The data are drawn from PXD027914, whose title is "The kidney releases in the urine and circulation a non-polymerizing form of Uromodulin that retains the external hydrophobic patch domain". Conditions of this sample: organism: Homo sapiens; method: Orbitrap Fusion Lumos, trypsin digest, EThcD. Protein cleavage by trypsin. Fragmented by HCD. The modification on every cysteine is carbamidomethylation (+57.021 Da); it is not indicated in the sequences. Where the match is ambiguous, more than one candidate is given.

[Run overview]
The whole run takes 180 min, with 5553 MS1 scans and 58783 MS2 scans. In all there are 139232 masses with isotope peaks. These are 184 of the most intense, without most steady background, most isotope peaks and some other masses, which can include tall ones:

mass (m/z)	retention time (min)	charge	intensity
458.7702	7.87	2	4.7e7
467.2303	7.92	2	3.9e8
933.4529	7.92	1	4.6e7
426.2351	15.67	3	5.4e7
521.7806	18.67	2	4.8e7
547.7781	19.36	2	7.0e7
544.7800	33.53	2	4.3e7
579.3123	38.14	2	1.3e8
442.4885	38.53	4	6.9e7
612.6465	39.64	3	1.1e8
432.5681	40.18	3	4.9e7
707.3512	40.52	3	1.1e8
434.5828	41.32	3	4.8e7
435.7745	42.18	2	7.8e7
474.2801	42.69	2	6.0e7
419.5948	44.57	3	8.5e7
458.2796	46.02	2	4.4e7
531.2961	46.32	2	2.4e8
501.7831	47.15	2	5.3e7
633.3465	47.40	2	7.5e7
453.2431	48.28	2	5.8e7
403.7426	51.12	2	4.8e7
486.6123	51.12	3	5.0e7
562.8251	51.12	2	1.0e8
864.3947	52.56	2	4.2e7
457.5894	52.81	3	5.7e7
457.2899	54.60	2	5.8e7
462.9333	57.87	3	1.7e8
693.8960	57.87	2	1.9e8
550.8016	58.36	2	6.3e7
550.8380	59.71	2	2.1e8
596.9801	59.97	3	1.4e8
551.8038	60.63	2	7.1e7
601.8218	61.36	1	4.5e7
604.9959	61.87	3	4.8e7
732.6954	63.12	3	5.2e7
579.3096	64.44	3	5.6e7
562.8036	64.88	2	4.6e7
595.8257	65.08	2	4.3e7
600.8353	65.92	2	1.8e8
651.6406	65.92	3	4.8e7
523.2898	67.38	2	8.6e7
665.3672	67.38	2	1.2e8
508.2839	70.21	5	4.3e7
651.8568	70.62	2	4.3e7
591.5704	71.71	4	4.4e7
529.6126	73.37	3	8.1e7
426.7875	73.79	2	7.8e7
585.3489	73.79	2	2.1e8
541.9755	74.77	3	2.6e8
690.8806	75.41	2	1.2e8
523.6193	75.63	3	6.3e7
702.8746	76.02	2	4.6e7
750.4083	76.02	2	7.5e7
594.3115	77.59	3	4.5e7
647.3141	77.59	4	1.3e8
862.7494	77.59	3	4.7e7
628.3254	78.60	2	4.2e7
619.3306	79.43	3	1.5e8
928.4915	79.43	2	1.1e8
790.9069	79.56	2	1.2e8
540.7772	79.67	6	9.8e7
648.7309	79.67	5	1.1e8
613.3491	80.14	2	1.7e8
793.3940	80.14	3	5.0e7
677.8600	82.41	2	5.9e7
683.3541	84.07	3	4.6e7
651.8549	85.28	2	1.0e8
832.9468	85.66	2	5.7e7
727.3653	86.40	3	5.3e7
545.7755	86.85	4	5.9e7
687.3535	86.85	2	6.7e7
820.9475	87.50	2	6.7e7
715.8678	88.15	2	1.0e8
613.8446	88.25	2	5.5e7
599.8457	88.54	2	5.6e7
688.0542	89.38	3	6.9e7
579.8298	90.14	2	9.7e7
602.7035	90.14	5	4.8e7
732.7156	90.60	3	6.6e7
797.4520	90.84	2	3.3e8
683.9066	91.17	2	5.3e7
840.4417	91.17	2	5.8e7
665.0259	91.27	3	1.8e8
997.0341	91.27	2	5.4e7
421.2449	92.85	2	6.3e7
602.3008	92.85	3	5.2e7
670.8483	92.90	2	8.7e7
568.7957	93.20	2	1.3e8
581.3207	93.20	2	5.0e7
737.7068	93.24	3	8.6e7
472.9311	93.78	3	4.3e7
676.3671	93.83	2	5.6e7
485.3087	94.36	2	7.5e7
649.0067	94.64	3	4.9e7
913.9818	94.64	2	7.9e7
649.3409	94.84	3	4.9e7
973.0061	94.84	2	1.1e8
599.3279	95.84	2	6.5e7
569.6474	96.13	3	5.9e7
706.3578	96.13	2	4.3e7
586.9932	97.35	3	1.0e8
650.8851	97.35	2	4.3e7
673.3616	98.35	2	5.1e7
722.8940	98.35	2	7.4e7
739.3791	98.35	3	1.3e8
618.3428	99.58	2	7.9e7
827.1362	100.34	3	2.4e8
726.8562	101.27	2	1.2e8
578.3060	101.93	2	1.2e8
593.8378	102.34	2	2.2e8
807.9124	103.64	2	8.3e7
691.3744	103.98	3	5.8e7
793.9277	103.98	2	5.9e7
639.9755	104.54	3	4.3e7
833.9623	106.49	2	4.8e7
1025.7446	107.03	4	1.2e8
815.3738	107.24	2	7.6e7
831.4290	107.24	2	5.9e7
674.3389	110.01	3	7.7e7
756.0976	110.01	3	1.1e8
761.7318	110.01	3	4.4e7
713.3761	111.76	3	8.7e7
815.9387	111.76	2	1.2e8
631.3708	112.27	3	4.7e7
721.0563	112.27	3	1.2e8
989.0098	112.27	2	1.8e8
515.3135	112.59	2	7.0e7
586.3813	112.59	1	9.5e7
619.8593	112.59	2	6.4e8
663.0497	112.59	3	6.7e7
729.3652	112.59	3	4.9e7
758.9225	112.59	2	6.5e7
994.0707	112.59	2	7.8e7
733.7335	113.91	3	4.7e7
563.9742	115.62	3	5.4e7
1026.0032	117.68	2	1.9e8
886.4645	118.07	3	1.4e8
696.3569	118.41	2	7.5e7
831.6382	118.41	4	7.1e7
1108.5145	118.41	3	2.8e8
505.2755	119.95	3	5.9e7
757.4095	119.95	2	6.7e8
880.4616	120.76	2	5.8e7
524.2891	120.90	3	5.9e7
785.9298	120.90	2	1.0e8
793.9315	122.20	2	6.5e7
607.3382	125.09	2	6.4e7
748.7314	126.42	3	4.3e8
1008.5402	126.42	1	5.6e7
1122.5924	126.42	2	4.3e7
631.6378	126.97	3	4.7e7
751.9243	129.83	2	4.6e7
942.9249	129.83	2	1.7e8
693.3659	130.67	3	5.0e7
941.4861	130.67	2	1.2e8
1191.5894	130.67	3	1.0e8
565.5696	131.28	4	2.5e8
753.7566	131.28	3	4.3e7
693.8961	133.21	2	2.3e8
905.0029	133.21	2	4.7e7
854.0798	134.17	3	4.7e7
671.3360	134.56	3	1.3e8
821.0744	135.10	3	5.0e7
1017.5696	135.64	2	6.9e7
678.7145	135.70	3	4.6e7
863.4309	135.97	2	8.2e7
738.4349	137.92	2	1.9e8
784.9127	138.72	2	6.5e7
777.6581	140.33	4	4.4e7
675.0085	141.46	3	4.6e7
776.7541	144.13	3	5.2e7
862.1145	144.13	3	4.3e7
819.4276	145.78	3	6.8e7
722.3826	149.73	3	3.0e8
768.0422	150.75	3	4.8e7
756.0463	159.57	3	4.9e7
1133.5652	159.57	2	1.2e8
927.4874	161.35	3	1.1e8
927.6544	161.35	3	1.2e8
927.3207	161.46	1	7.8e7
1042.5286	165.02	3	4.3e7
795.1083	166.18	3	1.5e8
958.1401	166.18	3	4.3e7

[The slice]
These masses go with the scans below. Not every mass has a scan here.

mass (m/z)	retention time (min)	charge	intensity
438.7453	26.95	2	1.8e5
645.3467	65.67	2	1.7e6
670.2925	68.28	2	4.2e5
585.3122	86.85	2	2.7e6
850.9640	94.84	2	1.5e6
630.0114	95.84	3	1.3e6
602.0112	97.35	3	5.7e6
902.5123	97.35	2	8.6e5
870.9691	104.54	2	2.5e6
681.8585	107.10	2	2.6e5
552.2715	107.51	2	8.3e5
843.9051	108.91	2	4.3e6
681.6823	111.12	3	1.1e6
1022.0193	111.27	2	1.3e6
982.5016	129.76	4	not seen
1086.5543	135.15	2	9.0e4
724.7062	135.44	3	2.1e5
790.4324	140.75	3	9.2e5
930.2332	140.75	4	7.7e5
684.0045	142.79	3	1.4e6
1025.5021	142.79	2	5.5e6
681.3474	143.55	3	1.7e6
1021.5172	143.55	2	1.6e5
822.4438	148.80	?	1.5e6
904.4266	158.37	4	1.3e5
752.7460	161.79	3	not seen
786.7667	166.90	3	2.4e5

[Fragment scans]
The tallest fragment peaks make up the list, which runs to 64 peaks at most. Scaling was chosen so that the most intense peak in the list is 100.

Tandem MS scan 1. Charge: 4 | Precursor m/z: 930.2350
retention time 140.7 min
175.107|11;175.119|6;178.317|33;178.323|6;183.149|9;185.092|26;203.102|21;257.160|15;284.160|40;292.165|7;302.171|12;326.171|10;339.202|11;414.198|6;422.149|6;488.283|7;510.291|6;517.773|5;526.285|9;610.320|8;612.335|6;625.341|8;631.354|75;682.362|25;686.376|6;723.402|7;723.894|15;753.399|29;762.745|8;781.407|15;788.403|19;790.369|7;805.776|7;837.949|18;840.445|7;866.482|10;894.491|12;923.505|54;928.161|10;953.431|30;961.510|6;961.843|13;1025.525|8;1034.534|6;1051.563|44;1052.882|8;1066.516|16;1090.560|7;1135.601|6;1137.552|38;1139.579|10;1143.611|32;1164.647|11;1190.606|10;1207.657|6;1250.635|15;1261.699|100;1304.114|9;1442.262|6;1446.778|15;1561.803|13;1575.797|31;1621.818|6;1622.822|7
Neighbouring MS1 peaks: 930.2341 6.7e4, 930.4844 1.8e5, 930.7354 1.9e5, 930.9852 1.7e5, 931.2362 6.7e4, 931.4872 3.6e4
Peak labels: 175.12 [y1]; 488.28 [y4]; 625.34 [y5]; 682.36 [y6]; 753.40 [y7]; 866.48 [y8]; 923.51 [y9]; 1051.56 [y10]; 526.29 [y10(2+)]; 1164.65 [y11]; 1261.70 [y12]; 631.35 [y12(2+)]; 1446.78 [y14]; 723.89 [y14(2+)]; 1561.80 [y15]; 781.41 [y15(2+)]; 837.95 [y16(2+)]; 894.49 [y17(2+)]; 1143.61 [y23(2+)]; 762.75 [y23(3+)]; 1207.66 [y24(2+)]; 961.51 [y28(3+)]; 1090.56 [y31(3+)]; 1139.58 [y32(3+)]; 203.10 [b2]; 302.17 [b3]; 1034.53 [y10-17]; 517.77 [y10-17(2+)]; 686.38 [y13-18(2+)]; 185.09 [b2-18]; 284.16 [b3-18]; 175.11 [a2]; 292.17 [internal-YK]; 339.20 [internal-QPI]; 414.20 [internal-LDGQ]; 422.15 [internal-FNC]; 961.84 [y28(3+) M+1]
Best hit: TTVFNCLTGFYKPSGGSILLDGQPIQGLAGHEIAR (99%)

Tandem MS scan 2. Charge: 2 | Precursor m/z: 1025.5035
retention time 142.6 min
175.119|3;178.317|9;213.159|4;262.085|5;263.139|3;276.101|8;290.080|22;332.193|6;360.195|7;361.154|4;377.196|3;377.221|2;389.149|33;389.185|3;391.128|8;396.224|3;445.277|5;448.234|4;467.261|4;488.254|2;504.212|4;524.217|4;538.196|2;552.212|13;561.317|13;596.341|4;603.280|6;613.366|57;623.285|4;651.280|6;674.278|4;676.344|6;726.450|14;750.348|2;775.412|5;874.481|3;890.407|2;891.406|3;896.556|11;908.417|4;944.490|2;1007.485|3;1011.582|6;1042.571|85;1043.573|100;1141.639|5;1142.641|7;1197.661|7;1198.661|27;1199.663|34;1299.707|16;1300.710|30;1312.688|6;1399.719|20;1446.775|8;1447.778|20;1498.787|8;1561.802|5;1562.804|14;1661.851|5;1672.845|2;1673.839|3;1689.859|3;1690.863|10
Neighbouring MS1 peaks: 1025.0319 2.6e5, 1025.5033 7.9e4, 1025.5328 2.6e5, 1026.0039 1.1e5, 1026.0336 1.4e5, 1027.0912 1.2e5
Peak labels: 332.19 [y3]; 445.28 [y4]; 613.37 [y6]; 726.45 [y7]; 896.56 [y9]; 1011.58 [y10]; 1197.66 [y11]; 1312.69 [y12]; 1399.72 [y13]; 1498.79 [y14]; 1661.85 [y15]; 290.08 [b2]; 389.15 [b3]; 552.21 [b4]; 651.28 [b5]; 596.34 [y6-17]; 262.09 [a2]; 361.15 [a3]; 524.22 [a4]; 623.29 [a5]; 396.22 [internal-PALN]; 467.26 [internal-PALNA]
Best hit: CEVYVSDWDGIIPALNAK (99%)
Probably mixed in: VLM(+15.99)QDFTGVPAVVDLAAMR (2+, m/z 1025.03): 175.12 [y1]; 213.16 [b2]; 360.20 [b3]; 377.20 [y3]; 448.23 [y4]; 488.25 [b4]; 561.32 [y5]; 603.28 [b5]; 676.34 [y6]; 750.35 [b6]; 775.41 [y7]; 874.48 [y8]; 908.42 [b8]; 1007.49 [b9]; 1042.57 [y10]; 1141.64 [y11]; 1198.66 [y12]; 1299.71 [y13]; 1446.78 [y14]; 1561.80 [y15]; 1689.86 [y16]

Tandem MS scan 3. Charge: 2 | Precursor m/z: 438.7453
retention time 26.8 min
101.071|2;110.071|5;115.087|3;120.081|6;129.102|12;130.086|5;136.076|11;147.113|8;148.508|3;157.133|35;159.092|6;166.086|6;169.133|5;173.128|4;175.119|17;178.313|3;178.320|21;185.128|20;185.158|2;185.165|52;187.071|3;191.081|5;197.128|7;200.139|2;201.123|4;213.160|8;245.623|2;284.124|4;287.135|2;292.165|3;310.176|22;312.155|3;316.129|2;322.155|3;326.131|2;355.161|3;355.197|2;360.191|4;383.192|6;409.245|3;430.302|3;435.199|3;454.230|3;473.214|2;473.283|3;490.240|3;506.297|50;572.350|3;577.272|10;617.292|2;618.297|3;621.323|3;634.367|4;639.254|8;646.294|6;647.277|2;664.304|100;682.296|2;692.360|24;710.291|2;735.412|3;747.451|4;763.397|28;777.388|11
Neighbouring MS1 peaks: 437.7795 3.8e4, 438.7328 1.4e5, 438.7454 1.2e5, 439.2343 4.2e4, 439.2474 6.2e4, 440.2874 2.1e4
Peak labels: 147.11 [y1]; 310.18 [y2]; 409.25 [y3]; 506.30 [y4]; 621.32 [y5]; 692.36 [y6]; 763.40 [y7]; 185.13 [b2]; 129.10 [y1-18]; 130.09 [y1-17]; 292.17 [y2-18]; 157.13 [a2]; 284.12 [internal-ADP]; 312.16 [internal-DPV]; 355.16 [internal-AADP]; 360.19 [internal-PVY]; 383.19 [internal-ADPV]; 136.08 [imm Y]
Best hit: LAADPVYK (99%)

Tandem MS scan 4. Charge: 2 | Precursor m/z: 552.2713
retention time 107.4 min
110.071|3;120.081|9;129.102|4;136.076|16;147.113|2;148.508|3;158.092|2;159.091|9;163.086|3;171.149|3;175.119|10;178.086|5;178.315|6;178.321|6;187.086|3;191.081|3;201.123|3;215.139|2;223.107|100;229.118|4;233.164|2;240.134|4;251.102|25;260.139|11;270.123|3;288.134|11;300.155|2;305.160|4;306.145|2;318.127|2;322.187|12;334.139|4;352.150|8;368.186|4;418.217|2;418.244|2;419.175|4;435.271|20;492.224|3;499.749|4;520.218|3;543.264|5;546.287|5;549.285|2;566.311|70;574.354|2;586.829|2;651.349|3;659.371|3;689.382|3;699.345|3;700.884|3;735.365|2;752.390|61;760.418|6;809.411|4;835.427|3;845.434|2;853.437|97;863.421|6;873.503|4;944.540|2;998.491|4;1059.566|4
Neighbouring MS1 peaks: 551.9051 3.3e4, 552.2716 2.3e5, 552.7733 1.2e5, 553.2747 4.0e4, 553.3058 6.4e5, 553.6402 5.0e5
Peak labels: 175.12 [y1]; 322.19 [y2]; 435.27 [y3]; 566.31 [y4]; 752.39 [y5]; 853.44 [y6]; 251.10 [b2]; 352.15 [b3]; 158.09 [y1-17]; 305.16 [y2-17]; 418.24 [y3-17]; 549.29 [y4-17]; 735.37 [y5-17]; 368.19 [y5-17(2+)]; 835.43 [y6-18]; 418.22 [y6-18(2+)]; 998.49 [y7-18]; 499.75 [y7-18(2+)]; 334.14 [b3-18]; 520.22 [b4-18]; 223.11 [a2]; 543.26 [parent-18(2+)]; 260.14 [internal-TW-28]; 270.12 [internal-TW-18]; 288.13 [internal-TW]; 318.13 [internal-WM]; 419.18 [internal-TWM]; 120.08 [imm F]; 136.08 [imm Y]; 159.09 [imm W]
Best hit: SYTWMIFR (50%) / SYTWMLFR (50%)

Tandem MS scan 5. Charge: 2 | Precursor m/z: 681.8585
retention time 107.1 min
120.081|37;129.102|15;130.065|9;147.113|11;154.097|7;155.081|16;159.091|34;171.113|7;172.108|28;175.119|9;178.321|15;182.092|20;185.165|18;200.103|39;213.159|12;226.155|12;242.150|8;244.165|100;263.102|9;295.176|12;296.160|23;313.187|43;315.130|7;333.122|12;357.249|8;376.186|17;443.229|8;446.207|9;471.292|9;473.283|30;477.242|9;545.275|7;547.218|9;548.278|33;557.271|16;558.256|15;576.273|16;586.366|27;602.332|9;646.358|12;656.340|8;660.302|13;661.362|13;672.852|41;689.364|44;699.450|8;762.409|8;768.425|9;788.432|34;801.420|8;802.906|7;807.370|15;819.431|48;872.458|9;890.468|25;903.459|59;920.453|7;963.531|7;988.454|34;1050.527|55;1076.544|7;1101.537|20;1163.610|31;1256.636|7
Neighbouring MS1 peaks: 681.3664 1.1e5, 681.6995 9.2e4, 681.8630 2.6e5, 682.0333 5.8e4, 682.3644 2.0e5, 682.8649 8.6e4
Peak labels: 147.11 [y1]; 244.17 [y2]; 357.25 [y3]; 471.29 [y4]; 602.33 [y5]; 689.36 [y6]; 788.43 [y7]; 903.46 [y8]; 1050.53 [y9]; 1163.61 [y10]; 200.10 [b2]; 313.19 [b3]; 129.10 [y1-18]; 226.16 [y2-18]; 182.09 [b2-18]; 295.18 [b3-18]; 296.16 [b3-17]; 443.23 [b4-17]; 557.27 [b5-18]; 558.26 [b5-17]; 656.34 [b6-18]; 988.45 [b9-18]; 1101.54 [b10-18]; 172.11 [a2]; 672.85 [parent-18(2+)]; 263.10 [internal-FD]; 333.12 [internal-SMN]; 376.19 [internal-LFD]; 446.21 [internal-SMNI]; 120.08 [imm F]
Best hit: QALFDVSMNIPK (99%)

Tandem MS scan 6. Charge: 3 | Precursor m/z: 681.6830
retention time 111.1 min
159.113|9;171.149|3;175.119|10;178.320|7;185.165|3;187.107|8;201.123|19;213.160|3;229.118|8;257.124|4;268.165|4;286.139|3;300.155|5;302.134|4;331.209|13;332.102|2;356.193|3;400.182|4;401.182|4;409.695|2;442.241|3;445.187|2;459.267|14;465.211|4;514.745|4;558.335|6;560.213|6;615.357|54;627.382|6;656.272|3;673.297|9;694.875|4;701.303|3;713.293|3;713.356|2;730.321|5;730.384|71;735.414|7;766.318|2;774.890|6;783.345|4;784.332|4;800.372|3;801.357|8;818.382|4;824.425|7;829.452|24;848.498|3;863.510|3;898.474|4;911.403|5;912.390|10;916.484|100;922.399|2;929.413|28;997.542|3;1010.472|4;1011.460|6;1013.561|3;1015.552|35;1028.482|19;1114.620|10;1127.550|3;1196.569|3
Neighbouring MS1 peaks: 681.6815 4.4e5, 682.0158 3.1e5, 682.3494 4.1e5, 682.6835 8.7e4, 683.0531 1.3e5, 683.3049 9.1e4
Peak labels: 175.12 [y1]; 331.21 [y3]; 459.27 [y4]; 558.34 [y5]; 615.36 [y6]; 730.38 [y7]; 829.45 [y8]; 916.48 [y9]; 1015.55 [y10]; 1114.62 [y11]; 229.12 [b2]; 286.14 [b3]; 400.18 [b4]; 560.21 [b5]; 673.30 [b6]; 730.32 [b7]; 801.36 [b8]; 929.41 [b9]; 1028.48 [b10]; 1127.55 [b11]; 442.24 [y4-17]; 713.36 [y7-17]; 898.47 [y9-18]; 997.54 [y10-18]; 656.27 [b6-17]; 713.29 [b7-17]; 783.35 [b8-18]; 784.33 [b8-17]; 911.40 [b9-18]; 912.39 [b9-17]; 1010.47 [b10-18]; 1011.46 [b10-17]; 1196.57 [b12-18]; 201.12 [a2]; 159.11 [internal-VS-28]; 187.11 [internal-VS]; 257.12 [internal-GAQ]; 302.13 [internal-SVD]; 332.10 [internal-GNC]; 356.19 [internal-GAQV]; 445.19 [internal-LGNC]
Best hit: DLGNCLGAQVVSVDGVQGVR (99%)

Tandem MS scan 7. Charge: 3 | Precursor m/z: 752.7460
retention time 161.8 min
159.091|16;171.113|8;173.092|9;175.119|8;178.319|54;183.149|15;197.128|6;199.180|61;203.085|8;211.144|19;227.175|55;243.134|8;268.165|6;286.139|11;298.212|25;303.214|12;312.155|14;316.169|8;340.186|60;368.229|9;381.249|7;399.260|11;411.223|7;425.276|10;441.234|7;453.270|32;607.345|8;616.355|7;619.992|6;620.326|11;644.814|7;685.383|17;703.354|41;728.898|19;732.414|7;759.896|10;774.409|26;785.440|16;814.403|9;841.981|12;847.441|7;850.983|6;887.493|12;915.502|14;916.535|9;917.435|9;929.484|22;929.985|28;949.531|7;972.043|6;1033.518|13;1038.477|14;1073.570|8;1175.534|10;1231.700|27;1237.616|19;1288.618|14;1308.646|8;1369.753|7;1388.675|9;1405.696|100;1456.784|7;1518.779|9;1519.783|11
Peak labels: 368.23 [y3]; 732.41 [y6]; 847.44 [y7]; 1033.52 [y8]; 1237.62 [y10]; 1308.65 [y11]; 1405.70 [y12]; 703.35 [y12(2+)]; 1518.78 [y13]; 759.90 [y13(2+)]; 929.48 [y16(2+)]; 227.18 [b2]; 298.21 [b3]; 399.26 [b4]; 1388.68 [y12-17]; 381.25 [b4-18]; 199.18 [a2]; 173.09 [internal-AT]; 183.15 [internal-PL-28]; 211.14 [internal-PL]; 243.13 [internal-LE]; 340.19 [internal-PLE]; 411.22 [internal-ELPA]; 441.23 [internal-TPLE]; 453.27 [internal-PLEL]; 159.09 [imm W]; 929.99 [y16(2+) M+1]; 1519.78 [y13 M+1]
Best hit: LLATPLELPAGFWDNHLHLV (99%)

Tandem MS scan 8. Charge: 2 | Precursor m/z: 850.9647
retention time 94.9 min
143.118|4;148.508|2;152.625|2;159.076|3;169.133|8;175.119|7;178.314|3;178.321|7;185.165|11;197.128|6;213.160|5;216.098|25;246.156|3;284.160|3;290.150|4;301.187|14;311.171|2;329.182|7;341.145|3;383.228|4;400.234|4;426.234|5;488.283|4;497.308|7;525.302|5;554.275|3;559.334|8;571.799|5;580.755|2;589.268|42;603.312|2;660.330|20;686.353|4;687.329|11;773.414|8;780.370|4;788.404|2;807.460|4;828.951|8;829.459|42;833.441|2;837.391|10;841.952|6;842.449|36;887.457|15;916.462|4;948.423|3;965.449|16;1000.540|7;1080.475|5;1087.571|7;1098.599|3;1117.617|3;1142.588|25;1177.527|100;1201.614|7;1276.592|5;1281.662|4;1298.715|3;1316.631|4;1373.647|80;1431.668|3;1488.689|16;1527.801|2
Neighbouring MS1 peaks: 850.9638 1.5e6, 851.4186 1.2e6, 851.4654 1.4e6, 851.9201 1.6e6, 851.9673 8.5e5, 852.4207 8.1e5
Peak labels: 175.12 [y1]; 603.31 [y5]; 887.46 [y8]; 1142.59 [y11]; 571.80 [y11(2+)]; 290.15 [b2]; 559.33 [b4]; 1098.60 [b10]; 1298.72 [b12]; 1281.66 [y12-17]; 841.95 [parent-18(2+)]; 842.45 [parent-17(2+)]
Best hit: (+43.01)-VFLRPGTGNISINNR (35%)

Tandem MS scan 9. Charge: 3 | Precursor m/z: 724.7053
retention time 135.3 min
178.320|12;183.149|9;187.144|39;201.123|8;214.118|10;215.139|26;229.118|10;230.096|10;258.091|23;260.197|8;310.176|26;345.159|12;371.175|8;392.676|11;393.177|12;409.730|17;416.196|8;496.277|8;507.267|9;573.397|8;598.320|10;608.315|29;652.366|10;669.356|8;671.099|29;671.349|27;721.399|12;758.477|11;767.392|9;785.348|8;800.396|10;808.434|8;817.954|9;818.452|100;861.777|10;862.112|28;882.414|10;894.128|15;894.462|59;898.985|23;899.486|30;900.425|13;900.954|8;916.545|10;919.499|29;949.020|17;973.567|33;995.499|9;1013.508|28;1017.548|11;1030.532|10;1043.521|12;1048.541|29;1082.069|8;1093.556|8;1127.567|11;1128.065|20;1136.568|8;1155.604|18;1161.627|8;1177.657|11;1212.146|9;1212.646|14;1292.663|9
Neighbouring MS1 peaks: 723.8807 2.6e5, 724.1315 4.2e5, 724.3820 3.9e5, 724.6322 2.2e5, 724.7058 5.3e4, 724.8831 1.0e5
Peak labels: 260.20 [y2]; 573.40 [y5]; 758.48 [y7]; 916.55 [y9]; 973.57 [y10]; 1177.66 [y12]; 229.12 [b2]; 201.12 [a2]
Best hit: IDTVMSNSFGFGGTNATLVLK (85%)

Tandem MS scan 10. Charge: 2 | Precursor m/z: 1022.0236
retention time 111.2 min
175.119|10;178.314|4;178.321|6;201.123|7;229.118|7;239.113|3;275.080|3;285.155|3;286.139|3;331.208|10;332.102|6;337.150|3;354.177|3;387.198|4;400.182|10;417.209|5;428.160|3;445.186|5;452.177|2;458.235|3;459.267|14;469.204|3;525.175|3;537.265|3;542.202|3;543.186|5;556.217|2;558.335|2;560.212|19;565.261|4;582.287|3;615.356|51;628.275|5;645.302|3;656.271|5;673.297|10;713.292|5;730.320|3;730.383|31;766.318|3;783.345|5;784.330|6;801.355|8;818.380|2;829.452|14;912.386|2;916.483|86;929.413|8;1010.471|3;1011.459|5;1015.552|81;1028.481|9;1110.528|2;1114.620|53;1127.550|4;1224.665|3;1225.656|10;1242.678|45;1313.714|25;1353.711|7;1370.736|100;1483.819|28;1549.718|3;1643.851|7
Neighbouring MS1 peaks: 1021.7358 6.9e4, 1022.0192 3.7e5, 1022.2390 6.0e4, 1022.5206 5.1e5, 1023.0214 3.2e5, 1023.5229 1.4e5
Same neutral mass as scan 6, at another charge and at about the same time. Shared peaks include that scan's y4, y5, y6, y7, y8, y9, y10 and y11.
Peak labels: 175.12 [y1]; 331.21 [y3]; 459.27 [y4]; 558.34 [y5]; 615.36 [y6]; 730.38 [y7]; 829.45 [y8]; 916.48 [y9]; 1015.55 [y10]; 1114.62 [y11]; 1242.68 [y12]; 1313.71 [y13]; 1370.74 [y14]; 1483.82 [y15]; 1643.85 [y16]; 229.12 [b2]; 286.14 [b3]; 400.18 [b4]; 560.21 [b5]; 673.30 [b6]; 730.32 [b7]; 801.36 [b8]; 929.41 [b9]; 1028.48 [b10]; 1127.55 [b11]; 1224.67 [y12-18]; 1225.66 [y12-17]; 1353.71 [y14-17]; 542.20 [b5-18]; 543.19 [b5-17]; 656.27 [b6-17]; 713.29 [b7-17]; 783.35 [b8-18]; 784.33 [b8-17]; 912.39 [b9-17]; 1010.47 [b10-18]; 1011.46 [b10-17]; 1110.53 [b11-17]; 201.12 [a2]; 645.30 [a6]; 275.08 [internal-NC]; 285.16 [internal-LGN]; 332.10 [internal-GNC]; 445.19 [internal-LGNC]
Best hit: DLGNCLGAQVVSVDGVQGVR (99%)

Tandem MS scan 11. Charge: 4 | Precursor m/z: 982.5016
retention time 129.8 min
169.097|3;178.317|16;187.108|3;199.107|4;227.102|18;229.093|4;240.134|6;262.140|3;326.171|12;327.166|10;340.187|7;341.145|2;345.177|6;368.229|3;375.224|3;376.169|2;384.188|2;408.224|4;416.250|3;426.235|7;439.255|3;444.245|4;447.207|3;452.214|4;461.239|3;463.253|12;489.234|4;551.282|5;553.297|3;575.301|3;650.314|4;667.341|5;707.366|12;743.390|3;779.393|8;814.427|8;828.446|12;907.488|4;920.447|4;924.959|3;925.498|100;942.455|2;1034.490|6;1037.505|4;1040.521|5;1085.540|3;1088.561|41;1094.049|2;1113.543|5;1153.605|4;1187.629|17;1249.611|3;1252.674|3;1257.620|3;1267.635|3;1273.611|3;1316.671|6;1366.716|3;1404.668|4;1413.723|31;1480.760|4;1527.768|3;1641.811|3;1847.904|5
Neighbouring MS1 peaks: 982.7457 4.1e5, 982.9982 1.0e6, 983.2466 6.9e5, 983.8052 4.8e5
Peak labels: 262.14 [y2]; 375.22 [y3]; 828.45 [y7]; 925.50 [y8]; 463.25 [y8(2+)]; 1088.56 [y9]; 1187.63 [y10]; 1316.67 [y11]; 1413.72 [y12]; 707.37 [y12(2+)]; 1527.77 [y13]; 1641.81 [y14]; 187.11 [b2]; 345.18 [b4]; 444.25 [b5]; 920.45 [b10]; 1034.49 [b11]; 1273.61 [b14]; 1847.90 [b19]; 1037.51 [b21(2+)]; 1094.05 [b22(2+)]; 1257.62 [b25(2+)]; 907.49 [y8-18]; 169.10 [b2-18]; 240.13 [b3-18]; 327.17 [b4-18]; 426.24 [b5-18]; 1480.76 [b16-18]; 1085.54 [b22-17(2+)]; 416.25 [a5]; 199.11 [internal-PE-28]; 227.10 [internal-PE]; 229.09 [internal-NN]; 326.17 [internal-PEV]; 340.19 [internal-PEL]; 341.15 [internal-NPE]; 368.23 [internal-PAAK]; 376.17 [internal-PFM]; 439.26 [internal-PELV]; 447.21 [internal-PFMA]; 452.21 [internal-PPQE]; 489.23 [internal-PEVY]; 551.28 [internal-PPQEV]; 553.30 [internal-PELVN]; 667.34 [internal-PELVNN]
Best hit: VSASVGYANANPAAKPFMAPELVNNPEVYPPQEVLDK (99%)

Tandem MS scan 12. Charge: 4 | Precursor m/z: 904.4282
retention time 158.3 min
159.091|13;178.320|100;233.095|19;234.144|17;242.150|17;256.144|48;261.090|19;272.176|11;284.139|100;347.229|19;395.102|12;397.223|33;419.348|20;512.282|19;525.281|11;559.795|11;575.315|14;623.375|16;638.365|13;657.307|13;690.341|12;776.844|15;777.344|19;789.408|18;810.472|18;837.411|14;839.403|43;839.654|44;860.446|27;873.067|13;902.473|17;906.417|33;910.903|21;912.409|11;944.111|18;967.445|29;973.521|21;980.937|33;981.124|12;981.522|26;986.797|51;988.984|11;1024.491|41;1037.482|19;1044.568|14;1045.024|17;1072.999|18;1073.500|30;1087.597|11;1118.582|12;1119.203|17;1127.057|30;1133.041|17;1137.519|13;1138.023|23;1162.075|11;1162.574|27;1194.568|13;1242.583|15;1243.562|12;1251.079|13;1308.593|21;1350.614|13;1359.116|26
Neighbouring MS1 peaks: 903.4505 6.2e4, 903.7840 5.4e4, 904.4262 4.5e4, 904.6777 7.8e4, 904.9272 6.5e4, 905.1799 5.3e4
Peak labels: 234.14 [y2]; 347.23 [y3]; 623.38 [y5]; 981.52 [y9]; 1118.58 [y10]; 559.80 [y10(2+)]; 912.41 [y16(2+)]; 980.94 [y17(2+)]; 1037.48 [y18(2+)]; 1073.00 [y19(2+)]; 1137.52 [y20(2+)]; 1251.08 [y22(2+)]; 1308.59 [y23(2+)]; 1359.12 [y24(2+)]; 906.42 [y24(3+)]; 944.11 [y25(3+)]; 986.80 [y27(3+)]; 1024.49 [y28(3+)]; 839.40 [y30(4+)]; 261.09 [b2]; 657.31 [b5]; 1350.61 [y24-17(2+)]; 233.10 [a2]; 242.15 [internal-LGA]; 397.22 [internal-PWL]; 525.28 [internal-PWLGA]; 638.37 [internal-PWLGAI]; 159.09 [imm W]; 839.65 [y30(4+) M+1]; 1073.50 [y19(2+) M+1]; 1138.02 [y20(2+) M+1]
Best hit: MEPWLGAITDNLEALHMDDENTHGSVDYILSK (99%)

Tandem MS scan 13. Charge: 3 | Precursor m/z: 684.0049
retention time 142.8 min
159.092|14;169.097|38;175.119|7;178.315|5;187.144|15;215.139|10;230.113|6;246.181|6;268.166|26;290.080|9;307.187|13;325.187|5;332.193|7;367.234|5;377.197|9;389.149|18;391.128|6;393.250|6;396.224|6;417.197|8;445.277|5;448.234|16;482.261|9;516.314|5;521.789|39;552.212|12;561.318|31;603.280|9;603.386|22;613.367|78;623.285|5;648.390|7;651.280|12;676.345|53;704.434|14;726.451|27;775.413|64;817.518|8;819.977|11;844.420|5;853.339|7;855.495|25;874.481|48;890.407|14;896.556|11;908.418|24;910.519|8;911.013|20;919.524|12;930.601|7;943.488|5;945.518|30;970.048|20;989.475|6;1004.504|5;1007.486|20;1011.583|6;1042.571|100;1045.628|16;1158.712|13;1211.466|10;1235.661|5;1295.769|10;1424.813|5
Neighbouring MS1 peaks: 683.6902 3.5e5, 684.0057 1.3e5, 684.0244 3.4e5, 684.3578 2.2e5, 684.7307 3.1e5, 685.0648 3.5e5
Same neutral mass as scan 2, in a different charge state and at about the same time. Recurring here: scan 2's b4, b5, y3, y4, y6, y7, y9 and y10.
Peak labels: 332.19 [y3]; 445.28 [y4]; 516.31 [y5]; 613.37 [y6]; 307.19 [y6(2+)]; 726.45 [y7]; 896.56 [y9]; 1011.58 [y10]; 290.08 [b2]; 389.15 [b3]; 552.21 [b4]; 651.28 [b5]; 853.34 [b7]; 1211.47 [b10]; 623.29 [a5]; 396.22 [internal-PALN]; 159.09 [imm W]
Best hit: CEVYVSDWDGIIPALNAK (99%)
Probably mixed in: VLM(+15.99)QDFTGVPAVVDLAAMR (3+, m/z 683.69): 175.12 [y1]; 377.20 [y3]; 448.23 [y4]; 561.32 [y5]; 603.28 [b5]; 676.35 [y6]; 775.41 [y7]; 874.48 [y8]; 908.42 [b8]; 945.52 [y9]; 1007.49 [b9]; 1042.57 [y10]

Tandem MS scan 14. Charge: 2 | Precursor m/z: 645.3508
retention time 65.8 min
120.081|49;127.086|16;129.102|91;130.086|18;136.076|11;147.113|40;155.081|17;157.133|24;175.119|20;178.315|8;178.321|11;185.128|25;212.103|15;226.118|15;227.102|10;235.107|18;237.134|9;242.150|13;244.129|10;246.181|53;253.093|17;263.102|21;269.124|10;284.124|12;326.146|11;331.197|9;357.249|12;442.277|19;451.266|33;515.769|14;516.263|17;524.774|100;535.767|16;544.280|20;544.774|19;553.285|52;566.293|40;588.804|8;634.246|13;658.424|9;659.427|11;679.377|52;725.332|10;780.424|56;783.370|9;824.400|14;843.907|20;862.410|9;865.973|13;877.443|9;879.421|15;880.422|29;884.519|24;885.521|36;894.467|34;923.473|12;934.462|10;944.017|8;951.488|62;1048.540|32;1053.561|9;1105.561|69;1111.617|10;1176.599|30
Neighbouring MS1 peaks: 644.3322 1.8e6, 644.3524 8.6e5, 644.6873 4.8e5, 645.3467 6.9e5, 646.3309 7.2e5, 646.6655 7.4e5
Peak labels: 175.12 [y1]; 451.27 [y3]; 566.29 [y4]; 679.38 [y5]; 780.42 [y6]; 894.47 [y7]; 951.49 [y8]; 1048.54 [y9]; 524.77 [y9(2+)]; 1105.56 [y10]; 553.29 [y10(2+)]; 1176.60 [y11]; 588.80 [y11(2+)]; 185.13 [b2]; 242.15 [b3]; 877.44 [y7-17]; 934.46 [y8-17]; 515.77 [y9-18(2+)]; 516.26 [y9-17(2+)]; 544.28 [y10-18(2+)]; 544.77 [y10-17(2+)]; 157.13 [a2]; 127.09 [internal-GP-28]; 155.08 [internal-GP]; 212.10 [internal-GPG]; 226.12 [internal-AGP]; 269.12 [internal-PGN]; 326.15 [internal-GPGN]; 136.08 [imm Y]
Best hit: IAGPGNTIDYIR (90%)

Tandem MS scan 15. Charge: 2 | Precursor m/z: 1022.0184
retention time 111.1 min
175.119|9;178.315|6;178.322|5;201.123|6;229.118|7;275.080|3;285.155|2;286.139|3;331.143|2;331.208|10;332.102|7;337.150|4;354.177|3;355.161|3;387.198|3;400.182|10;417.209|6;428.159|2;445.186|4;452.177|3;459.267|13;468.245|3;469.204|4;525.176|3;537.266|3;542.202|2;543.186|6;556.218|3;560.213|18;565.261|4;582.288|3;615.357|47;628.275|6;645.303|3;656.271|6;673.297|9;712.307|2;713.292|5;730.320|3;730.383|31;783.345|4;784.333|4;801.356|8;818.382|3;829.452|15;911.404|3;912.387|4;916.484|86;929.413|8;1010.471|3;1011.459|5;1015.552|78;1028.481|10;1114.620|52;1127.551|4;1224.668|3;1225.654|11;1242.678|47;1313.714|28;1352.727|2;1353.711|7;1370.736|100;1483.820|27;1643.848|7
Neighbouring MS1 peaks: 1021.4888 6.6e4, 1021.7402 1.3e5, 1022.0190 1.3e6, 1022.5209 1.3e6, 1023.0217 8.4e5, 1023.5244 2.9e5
Same neutral mass as scan 6, at another charge and at about the same time. Recurring here: that scan's y3, y4, y6, y7, y8, y9, y10 and y11.
Peak labels: 175.12 [y1]; 331.21 [y3]; 459.27 [y4]; 615.36 [y6]; 730.38 [y7]; 829.45 [y8]; 916.48 [y9]; 1015.55 [y10]; 1114.62 [y11]; 1242.68 [y12]; 1313.71 [y13]; 1370.74 [y14]; 1483.82 [y15]; 1643.85 [y16]; 229.12 [b2]; 286.14 [b3]; 400.18 [b4]; 560.21 [b5]; 673.30 [b6]; 730.32 [b7]; 801.36 [b8]; 929.41 [b9]; 1028.48 [b10]; 1127.55 [b11]; 1224.67 [y12-18]; 1225.65 [y12-17]; 1352.73 [y14-18]; 1353.71 [y14-17]; 542.20 [b5-18]; 543.19 [b5-17]; 656.27 [b6-17]; 712.31 [b7-18]; 713.29 [b7-17]; 783.35 [b8-18]; 784.33 [b8-17]; 911.40 [b9-18]; 912.39 [b9-17]; 1010.47 [b10-18]; 1011.46 [b10-17]; 201.12 [a2]; 645.30 [a6]; 275.08 [internal-NC]; 285.16 [internal-LGN]; 331.14 [internal-CLG]; 332.10 [internal-GNC]; 445.19 [internal-LGNC]
Best hit: DLGNCLGAQVVSVDGVQGVR (99%)

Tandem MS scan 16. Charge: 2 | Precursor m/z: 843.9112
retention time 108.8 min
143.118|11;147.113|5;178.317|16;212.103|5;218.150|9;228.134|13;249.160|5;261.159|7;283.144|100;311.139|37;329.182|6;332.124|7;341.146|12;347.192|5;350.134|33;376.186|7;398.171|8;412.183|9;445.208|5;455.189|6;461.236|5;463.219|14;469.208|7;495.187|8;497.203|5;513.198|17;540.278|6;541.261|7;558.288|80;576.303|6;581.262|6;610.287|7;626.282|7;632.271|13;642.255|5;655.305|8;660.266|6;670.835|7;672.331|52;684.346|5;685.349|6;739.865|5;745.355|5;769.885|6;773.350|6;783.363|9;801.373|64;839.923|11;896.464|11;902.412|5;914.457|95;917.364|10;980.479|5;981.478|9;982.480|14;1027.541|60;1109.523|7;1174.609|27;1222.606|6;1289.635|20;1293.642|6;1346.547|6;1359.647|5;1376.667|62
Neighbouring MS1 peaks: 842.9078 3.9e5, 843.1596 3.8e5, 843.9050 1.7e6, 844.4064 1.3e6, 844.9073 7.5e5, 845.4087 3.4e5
Peak labels: 147.11 [y1]; 218.15 [y2]; 347.19 [y3]; 461.24 [y4]; 558.29 [y5]; 672.33 [y6]; 801.37 [y7]; 914.46 [y8]; 1027.54 [y9]; 1174.61 [y10]; 1289.64 [y11]; 1376.67 [y12]; 311.14 [b2]; 398.17 [b3]; 513.20 [b4]; 660.27 [b5]; 773.35 [b6]; 329.18 [y3-18]; 540.28 [y5-18]; 541.26 [y5-17]; 655.31 [y6-17]; 783.36 [y7-18]; 1359.65 [y12-17]; 495.19 [b4-18]; 642.26 [b5-18]; 283.14 [a2]; 632.27 [a5]; 745.36 [a6]; 212.10 [internal-NP]; 261.16 [internal-FL]; 332.12 [internal-FSD-18]; 341.15 [internal-ENP]; 350.13 [internal-FSD]; 376.19 [internal-DFL]; 412.18 [internal-PNEA]; 455.19 [internal-ENPN]; 463.22 [internal-SDFL]; 497.20 [internal-FSDF]
Best hit: YFSDFLLENPNEAK (90%)

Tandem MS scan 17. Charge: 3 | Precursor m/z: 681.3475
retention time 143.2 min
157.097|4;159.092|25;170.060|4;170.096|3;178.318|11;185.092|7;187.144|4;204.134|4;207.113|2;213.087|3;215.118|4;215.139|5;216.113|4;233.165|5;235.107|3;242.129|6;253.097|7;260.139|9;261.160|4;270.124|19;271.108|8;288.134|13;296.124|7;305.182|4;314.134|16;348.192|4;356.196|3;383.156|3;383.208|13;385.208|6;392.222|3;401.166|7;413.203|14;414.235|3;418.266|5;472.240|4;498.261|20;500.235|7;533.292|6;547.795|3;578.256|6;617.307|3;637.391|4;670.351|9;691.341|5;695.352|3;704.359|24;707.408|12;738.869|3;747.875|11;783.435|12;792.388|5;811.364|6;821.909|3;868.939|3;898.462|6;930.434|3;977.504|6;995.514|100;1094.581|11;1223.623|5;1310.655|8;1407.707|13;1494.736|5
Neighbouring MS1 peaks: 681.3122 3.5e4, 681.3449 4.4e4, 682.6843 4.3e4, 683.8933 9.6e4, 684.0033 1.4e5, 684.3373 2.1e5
Peak labels: 204.13 [y2]; 305.18 [y3]; 418.27 [y4]; 533.29 [y5]; 670.35 [y6]; 783.44 [y7]; 392.22 [y7(2+)]; 898.46 [y8]; 995.51 [y9]; 498.26 [y9(2+)]; 1094.58 [y10]; 547.80 [y10(2+)]; 1223.62 [y11]; 1310.66 [y12]; 1407.71 [y13]; 704.36 [y13(2+)]; 1494.74 [y14]; 747.88 [y14(2+)]; 288.13 [b2]; 977.50 [y9-18]; 695.35 [y13-18(2+)]; 738.87 [y14-18(2+)]; 868.94 [y16-18(2+)]; 270.12 [b2-18]; 383.21 [b3-18]; 617.31 [b5-18]; 930.43 [b8-18]; 260.14 [a2]; 157.10 [internal-SP-28]; 185.09 [internal-SP]; 187.14 [internal-TL-28]; 207.11 [internal-FS-28]; 213.09 [internal-PD]; 215.14 [internal-TL]; 233.17 [internal-LF-28]; 235.11 [internal-FS]; 261.16 [internal-LF]; 296.12 [internal-PSE-18]; 314.13 [internal-PSE]; 348.19 [internal-LFS]; 401.17 [internal-SPSE]; 413.20 [internal-PSEV]; 578.26 [internal-PDLHD]; 691.34 [internal-PDLHDL]; 159.09 [imm W]
Best hit: WTLFSPSEVPDLHDLTGK (99%)

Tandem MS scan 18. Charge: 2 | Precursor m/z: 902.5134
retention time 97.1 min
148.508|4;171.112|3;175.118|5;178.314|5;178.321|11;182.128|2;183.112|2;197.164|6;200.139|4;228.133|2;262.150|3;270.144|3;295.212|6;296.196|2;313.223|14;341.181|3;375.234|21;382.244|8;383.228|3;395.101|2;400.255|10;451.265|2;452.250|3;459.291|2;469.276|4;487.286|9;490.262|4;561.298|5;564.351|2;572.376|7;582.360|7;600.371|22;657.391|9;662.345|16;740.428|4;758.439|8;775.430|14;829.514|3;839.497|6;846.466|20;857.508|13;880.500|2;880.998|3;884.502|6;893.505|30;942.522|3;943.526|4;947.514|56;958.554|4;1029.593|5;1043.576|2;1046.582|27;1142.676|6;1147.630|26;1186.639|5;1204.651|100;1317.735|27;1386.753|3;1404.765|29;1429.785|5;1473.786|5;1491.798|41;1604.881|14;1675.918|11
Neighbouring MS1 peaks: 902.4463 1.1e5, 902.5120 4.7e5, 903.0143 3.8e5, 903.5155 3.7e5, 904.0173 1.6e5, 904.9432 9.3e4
Peak labels: 175.12 [y1]; 262.15 [y2]; 375.23 [y3]; 490.26 [y4]; 561.30 [y5]; 662.35 [y6]; 775.43 [y7]; 846.47 [y8]; 947.51 [y9]; 1046.58 [y10]; 1147.63 [y11]; 1204.65 [y12]; 1317.74 [y13]; 1404.77 [y14]; 1491.80 [y15]; 1604.88 [y16]; 1675.92 [y17]; 200.14 [b2]; 313.22 [b3]; 400.26 [b4]; 487.29 [b5]; 600.37 [b6]; 657.39 [b7]; 758.44 [b8]; 857.51 [b9]; 958.55 [b10]; 1029.59 [b11]; 1142.68 [b12]; 1429.79 [b15]; 1186.64 [y12-18]; 1386.75 [y14-18]; 1473.79 [y15-18]; 182.13 [b2-18]; 183.11 [b2-17]; 295.21 [b3-18]; 296.20 [b3-17]; 382.24 [b4-18]; 383.23 [b4-17]; 469.28 [b5-18]; 582.36 [b6-18]; 740.43 [b8-18]; 839.50 [b9-18]; 459.29 [a5]; 572.38 [a6]; 829.51 [a9]; 893.51 [parent-18(2+)]; 171.11 [internal-LG]
Best hit: KALSSLGTVTALTADLSR (99%)

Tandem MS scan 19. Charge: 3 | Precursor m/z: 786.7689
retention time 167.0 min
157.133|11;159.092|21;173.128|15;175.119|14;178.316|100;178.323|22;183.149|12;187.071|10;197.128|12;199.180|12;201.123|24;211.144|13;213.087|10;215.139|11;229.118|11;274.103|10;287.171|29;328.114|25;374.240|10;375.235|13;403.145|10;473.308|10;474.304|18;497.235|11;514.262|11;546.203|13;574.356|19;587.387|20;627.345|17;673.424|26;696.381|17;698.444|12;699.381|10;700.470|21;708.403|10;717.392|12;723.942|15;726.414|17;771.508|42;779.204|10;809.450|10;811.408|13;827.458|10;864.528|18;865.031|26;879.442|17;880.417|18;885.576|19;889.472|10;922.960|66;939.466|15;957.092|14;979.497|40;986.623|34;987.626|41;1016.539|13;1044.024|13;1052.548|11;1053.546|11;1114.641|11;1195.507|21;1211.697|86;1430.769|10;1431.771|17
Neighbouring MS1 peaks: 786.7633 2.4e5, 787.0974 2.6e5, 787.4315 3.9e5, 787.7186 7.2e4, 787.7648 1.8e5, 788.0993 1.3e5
Peak labels: 175.12 [y1]; 375.24 [y3]; 474.30 [y4]; 587.39 [y5]; 700.47 [y6]; 771.51 [y7]; 1114.64 [y10]; 1211.70 [y11]; 717.39 [b7]; 1016.54 [b10]; 699.38 [b7-18]; 328.11 [internal-PDD]
Best hit: QVFGLATLGEMPDDIALLVLSR (90%)

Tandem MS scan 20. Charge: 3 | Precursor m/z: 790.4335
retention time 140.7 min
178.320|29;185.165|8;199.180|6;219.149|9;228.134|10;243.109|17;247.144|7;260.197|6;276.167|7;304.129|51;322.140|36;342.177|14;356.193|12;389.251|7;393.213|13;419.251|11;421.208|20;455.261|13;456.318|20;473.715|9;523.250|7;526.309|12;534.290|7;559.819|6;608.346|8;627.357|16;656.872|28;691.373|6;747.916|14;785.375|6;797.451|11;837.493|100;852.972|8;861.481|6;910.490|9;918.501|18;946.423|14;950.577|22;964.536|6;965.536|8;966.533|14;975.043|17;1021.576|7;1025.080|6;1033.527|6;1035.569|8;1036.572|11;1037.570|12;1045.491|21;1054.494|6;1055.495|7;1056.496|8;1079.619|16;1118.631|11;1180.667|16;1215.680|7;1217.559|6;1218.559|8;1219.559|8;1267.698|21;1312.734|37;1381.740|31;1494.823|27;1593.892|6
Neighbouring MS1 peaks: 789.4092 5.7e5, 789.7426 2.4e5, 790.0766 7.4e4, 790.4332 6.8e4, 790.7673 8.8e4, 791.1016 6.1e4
Peak labels: 276.17 [y2]; 389.25 [y3]; 526.31 [y4]; 627.36 [y5]; 837.49 [y7]; 419.25 [y7(2+)]; 950.58 [y8]; 1079.62 [y9]; 1180.67 [y10]; 1267.70 [y11]; 1381.74 [y12]; 691.37 [y12(2+)]; 1494.82 [y13]; 747.92 [y13(2+)]; 1593.89 [y14]; 797.45 [y14(2+)]; 861.48 [y15(2+)]; 918.50 [y16(2+)]; 975.04 [y17(2+)]; 322.14 [b3]; 421.21 [b4]; 534.29 [b5]; 852.97 [y15-17(2+)]; 966.53 [y17-17(2+)]; 304.13 [b3-18]; 393.21 [a4]; 219.15 [internal-FV-28]; 228.13 [internal-LN]; 243.11 [internal-NQ]; 247.14 [internal-FV]; 342.18 [internal-NQV]; 356.19 [internal-LNQ]; 455.26 [internal-VLNQ]
Best hit: SSFVLNQVLNSTELPLTHLRT (99%)
Probably mixed in: TTEFLLVPYFGACIHVPPPPSNQIVHVK (4+, m/z 790.92): 1021.58 [y9]; 1118.63 [y10]; 1215.68 [y11]; 1312.73 [y12]

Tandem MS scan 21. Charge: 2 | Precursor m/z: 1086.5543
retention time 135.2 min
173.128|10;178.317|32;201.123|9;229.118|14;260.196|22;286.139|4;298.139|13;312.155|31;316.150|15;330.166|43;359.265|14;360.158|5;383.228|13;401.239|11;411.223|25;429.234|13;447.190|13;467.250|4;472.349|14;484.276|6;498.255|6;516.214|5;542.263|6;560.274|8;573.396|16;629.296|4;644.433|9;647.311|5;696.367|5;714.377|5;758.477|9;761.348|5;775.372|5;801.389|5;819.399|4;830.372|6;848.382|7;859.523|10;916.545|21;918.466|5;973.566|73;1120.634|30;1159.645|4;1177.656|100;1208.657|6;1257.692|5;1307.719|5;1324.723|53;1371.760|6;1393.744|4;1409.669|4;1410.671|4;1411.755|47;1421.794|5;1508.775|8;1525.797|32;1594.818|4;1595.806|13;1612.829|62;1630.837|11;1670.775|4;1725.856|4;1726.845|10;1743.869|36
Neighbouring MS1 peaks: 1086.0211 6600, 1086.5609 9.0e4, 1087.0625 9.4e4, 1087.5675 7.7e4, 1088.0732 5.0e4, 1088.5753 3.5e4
The same neutral mass as scan 9, in a different charge state and at about the same time. The peaks in common include that scan's b2, y2, y5, y7, y9, y10 and y12.
Peak labels: 260.20 [y2]; 359.27 [y3]; 472.35 [y4]; 573.40 [y5]; 644.43 [y6]; 758.48 [y7]; 859.52 [y8]; 916.55 [y9]; 973.57 [y10]; 1120.63 [y11]; 1177.66 [y12]; 1324.72 [y13]; 1411.76 [y14]; 1525.80 [y15]; 1612.83 [y16]; 1743.87 [y17]; 229.12 [b2]; 330.17 [b3]; 429.23 [b4]; 560.27 [b5]; 647.31 [b6]; 761.35 [b7]; 848.38 [b8]; 1159.65 [y12-18]; 1393.74 [y14-18]; 1508.78 [y15-17]; 1594.82 [y16-18]; 1595.81 [y16-17]; 1725.86 [y17-18]; 1726.85 [y17-17]; 312.16 [b3-18]; 411.22 [b4-18]; 542.26 [b5-18]; 629.30 [b6-18]; 830.37 [b8-18]; 201.12 [a2]; 401.24 [a4]; 298.14 [internal-DTV-18]; 316.15 [internal-DTV]; 447.19 [internal-DTVM]
Best hit: IDTVMSNSFGFGGTNATLVLK (95%)

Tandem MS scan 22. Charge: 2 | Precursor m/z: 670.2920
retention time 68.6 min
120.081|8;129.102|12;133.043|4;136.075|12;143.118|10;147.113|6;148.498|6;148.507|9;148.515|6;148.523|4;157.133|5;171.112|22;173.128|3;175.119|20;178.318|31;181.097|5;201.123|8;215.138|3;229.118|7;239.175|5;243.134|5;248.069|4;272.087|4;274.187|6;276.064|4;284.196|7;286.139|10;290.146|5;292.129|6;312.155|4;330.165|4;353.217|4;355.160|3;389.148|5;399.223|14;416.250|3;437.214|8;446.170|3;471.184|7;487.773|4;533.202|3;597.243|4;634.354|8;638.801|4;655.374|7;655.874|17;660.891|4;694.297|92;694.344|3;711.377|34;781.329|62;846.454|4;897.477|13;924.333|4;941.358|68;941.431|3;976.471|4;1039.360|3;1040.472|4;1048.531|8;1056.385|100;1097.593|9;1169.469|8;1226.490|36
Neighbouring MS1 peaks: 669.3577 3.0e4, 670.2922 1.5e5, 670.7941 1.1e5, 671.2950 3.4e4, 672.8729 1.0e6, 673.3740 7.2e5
Peak labels: 175.12 [y1]; 290.15 [y2]; 437.21 [y3]; 597.24 [y4]; 694.30 [y5]; 781.33 [y6]; 941.36 [y7]; 471.18 [y7(2+)]; 1056.39 [y8]; 1169.47 [y9]; 1226.49 [y10]; 171.11 [b2]; 284.20 [b3]; 399.22 [b4]; 924.33 [y7-17]; 1039.36 [y8-17]; 143.12 [a2]; 201.12 [internal-LD-28]; 229.12 [internal-LD]; 248.07 [internal-CS]; 276.06 [internal-DC]; 286.14 [internal-GLD]; 389.15 [internal-LDC]; 446.17 [internal-GLDC]; 120.08 [imm F]; 133.04 [imm C(cam)]
Best hit: LGLDCSPCFDR (99%)

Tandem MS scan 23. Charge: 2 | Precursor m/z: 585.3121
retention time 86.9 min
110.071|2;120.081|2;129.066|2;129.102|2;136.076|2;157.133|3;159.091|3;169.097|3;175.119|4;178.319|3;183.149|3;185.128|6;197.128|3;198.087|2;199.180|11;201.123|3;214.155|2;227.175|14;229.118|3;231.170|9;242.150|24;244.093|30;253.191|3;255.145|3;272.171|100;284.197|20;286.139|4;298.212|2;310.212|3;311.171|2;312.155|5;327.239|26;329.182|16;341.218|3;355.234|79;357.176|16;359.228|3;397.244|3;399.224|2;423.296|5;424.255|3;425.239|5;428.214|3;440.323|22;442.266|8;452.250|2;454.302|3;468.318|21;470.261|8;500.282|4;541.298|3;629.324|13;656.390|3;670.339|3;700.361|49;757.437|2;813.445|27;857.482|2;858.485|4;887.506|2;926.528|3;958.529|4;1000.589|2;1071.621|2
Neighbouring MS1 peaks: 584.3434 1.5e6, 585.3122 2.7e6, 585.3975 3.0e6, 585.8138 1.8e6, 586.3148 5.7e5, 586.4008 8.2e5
Peak labels: 175.12 [y1]; 272.17 [y2]; 500.28 [y4]; 629.32 [y5]; 700.36 [y6]; 813.45 [y7]; 926.53 [y8]; 129.07 [b2]; 244.09 [b3]; 357.18 [b4]; 470.26 [b5]; 541.30 [b6]; 670.34 [b7]; 255.15 [y2-17]; 452.25 [b5-18]; 329.18 [a4]; 442.27 [a5]; 157.13 [internal-LA-28]; 185.13 [internal-LA]; 199.18 [internal-LL-28]; 201.12 [internal-DL-28]; 227.18 [internal-LL]; 229.12 [internal-DL]; 286.14 [internal-GDL]; 298.21 [internal-LLA]; 399.22 [internal-GDLL]
Best hit: AGDLLAEIDPR (99%)

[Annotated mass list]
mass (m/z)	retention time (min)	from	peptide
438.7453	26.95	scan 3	LAADPVYK
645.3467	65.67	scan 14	IAGPGNTIDYIR
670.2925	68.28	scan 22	LGLDCSPCFDR
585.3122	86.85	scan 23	AGDLLAEIDPR
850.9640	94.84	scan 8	(+43.01)-VFLRPGTGNISINNR (only a guess)
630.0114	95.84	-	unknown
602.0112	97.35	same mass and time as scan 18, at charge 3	KALSSLGTVTALTADLSR
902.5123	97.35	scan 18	KALSSLGTVTALTADLSR
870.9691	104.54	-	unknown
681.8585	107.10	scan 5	QALFDVSMNIPK
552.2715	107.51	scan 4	SYTWMIFR (I or L uncertain)
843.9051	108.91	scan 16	YFSDFLLENPNEAK
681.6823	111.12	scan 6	DLGNCLGAQVVSVDGVQGVR
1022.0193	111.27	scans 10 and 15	DLGNCLGAQVVSVDGVQGVR
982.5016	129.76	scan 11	VSASVGYANANPAAKPFMAPELVNNPEVYPPQEVLDK
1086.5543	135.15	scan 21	IDTVMSNSFGFGGTNATLVLK
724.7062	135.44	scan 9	IDTVMSNSFGFGGTNATLVLK
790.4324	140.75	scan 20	SSFVLNQVLNSTELPLTHLRT
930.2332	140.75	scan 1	TTVFNCLTGFYKPSGGSILLDGQPIQGLAGHEIAR
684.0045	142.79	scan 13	CEVYVSDWDGIIPALNAK
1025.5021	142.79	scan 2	CEVYVSDWDGIIPALNAK
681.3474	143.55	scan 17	WTLFSPSEVPDLHDLTGK
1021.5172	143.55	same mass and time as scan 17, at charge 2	WTLFSPSEVPDLHDLTGK
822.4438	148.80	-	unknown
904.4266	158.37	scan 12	MEPWLGAITDNLEALHMDDENTHGSVDYILSK
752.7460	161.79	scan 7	LLATPLELPAGFWDNHLHLV
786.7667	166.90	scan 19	QVFGLATLGEMPDDIALLVLSR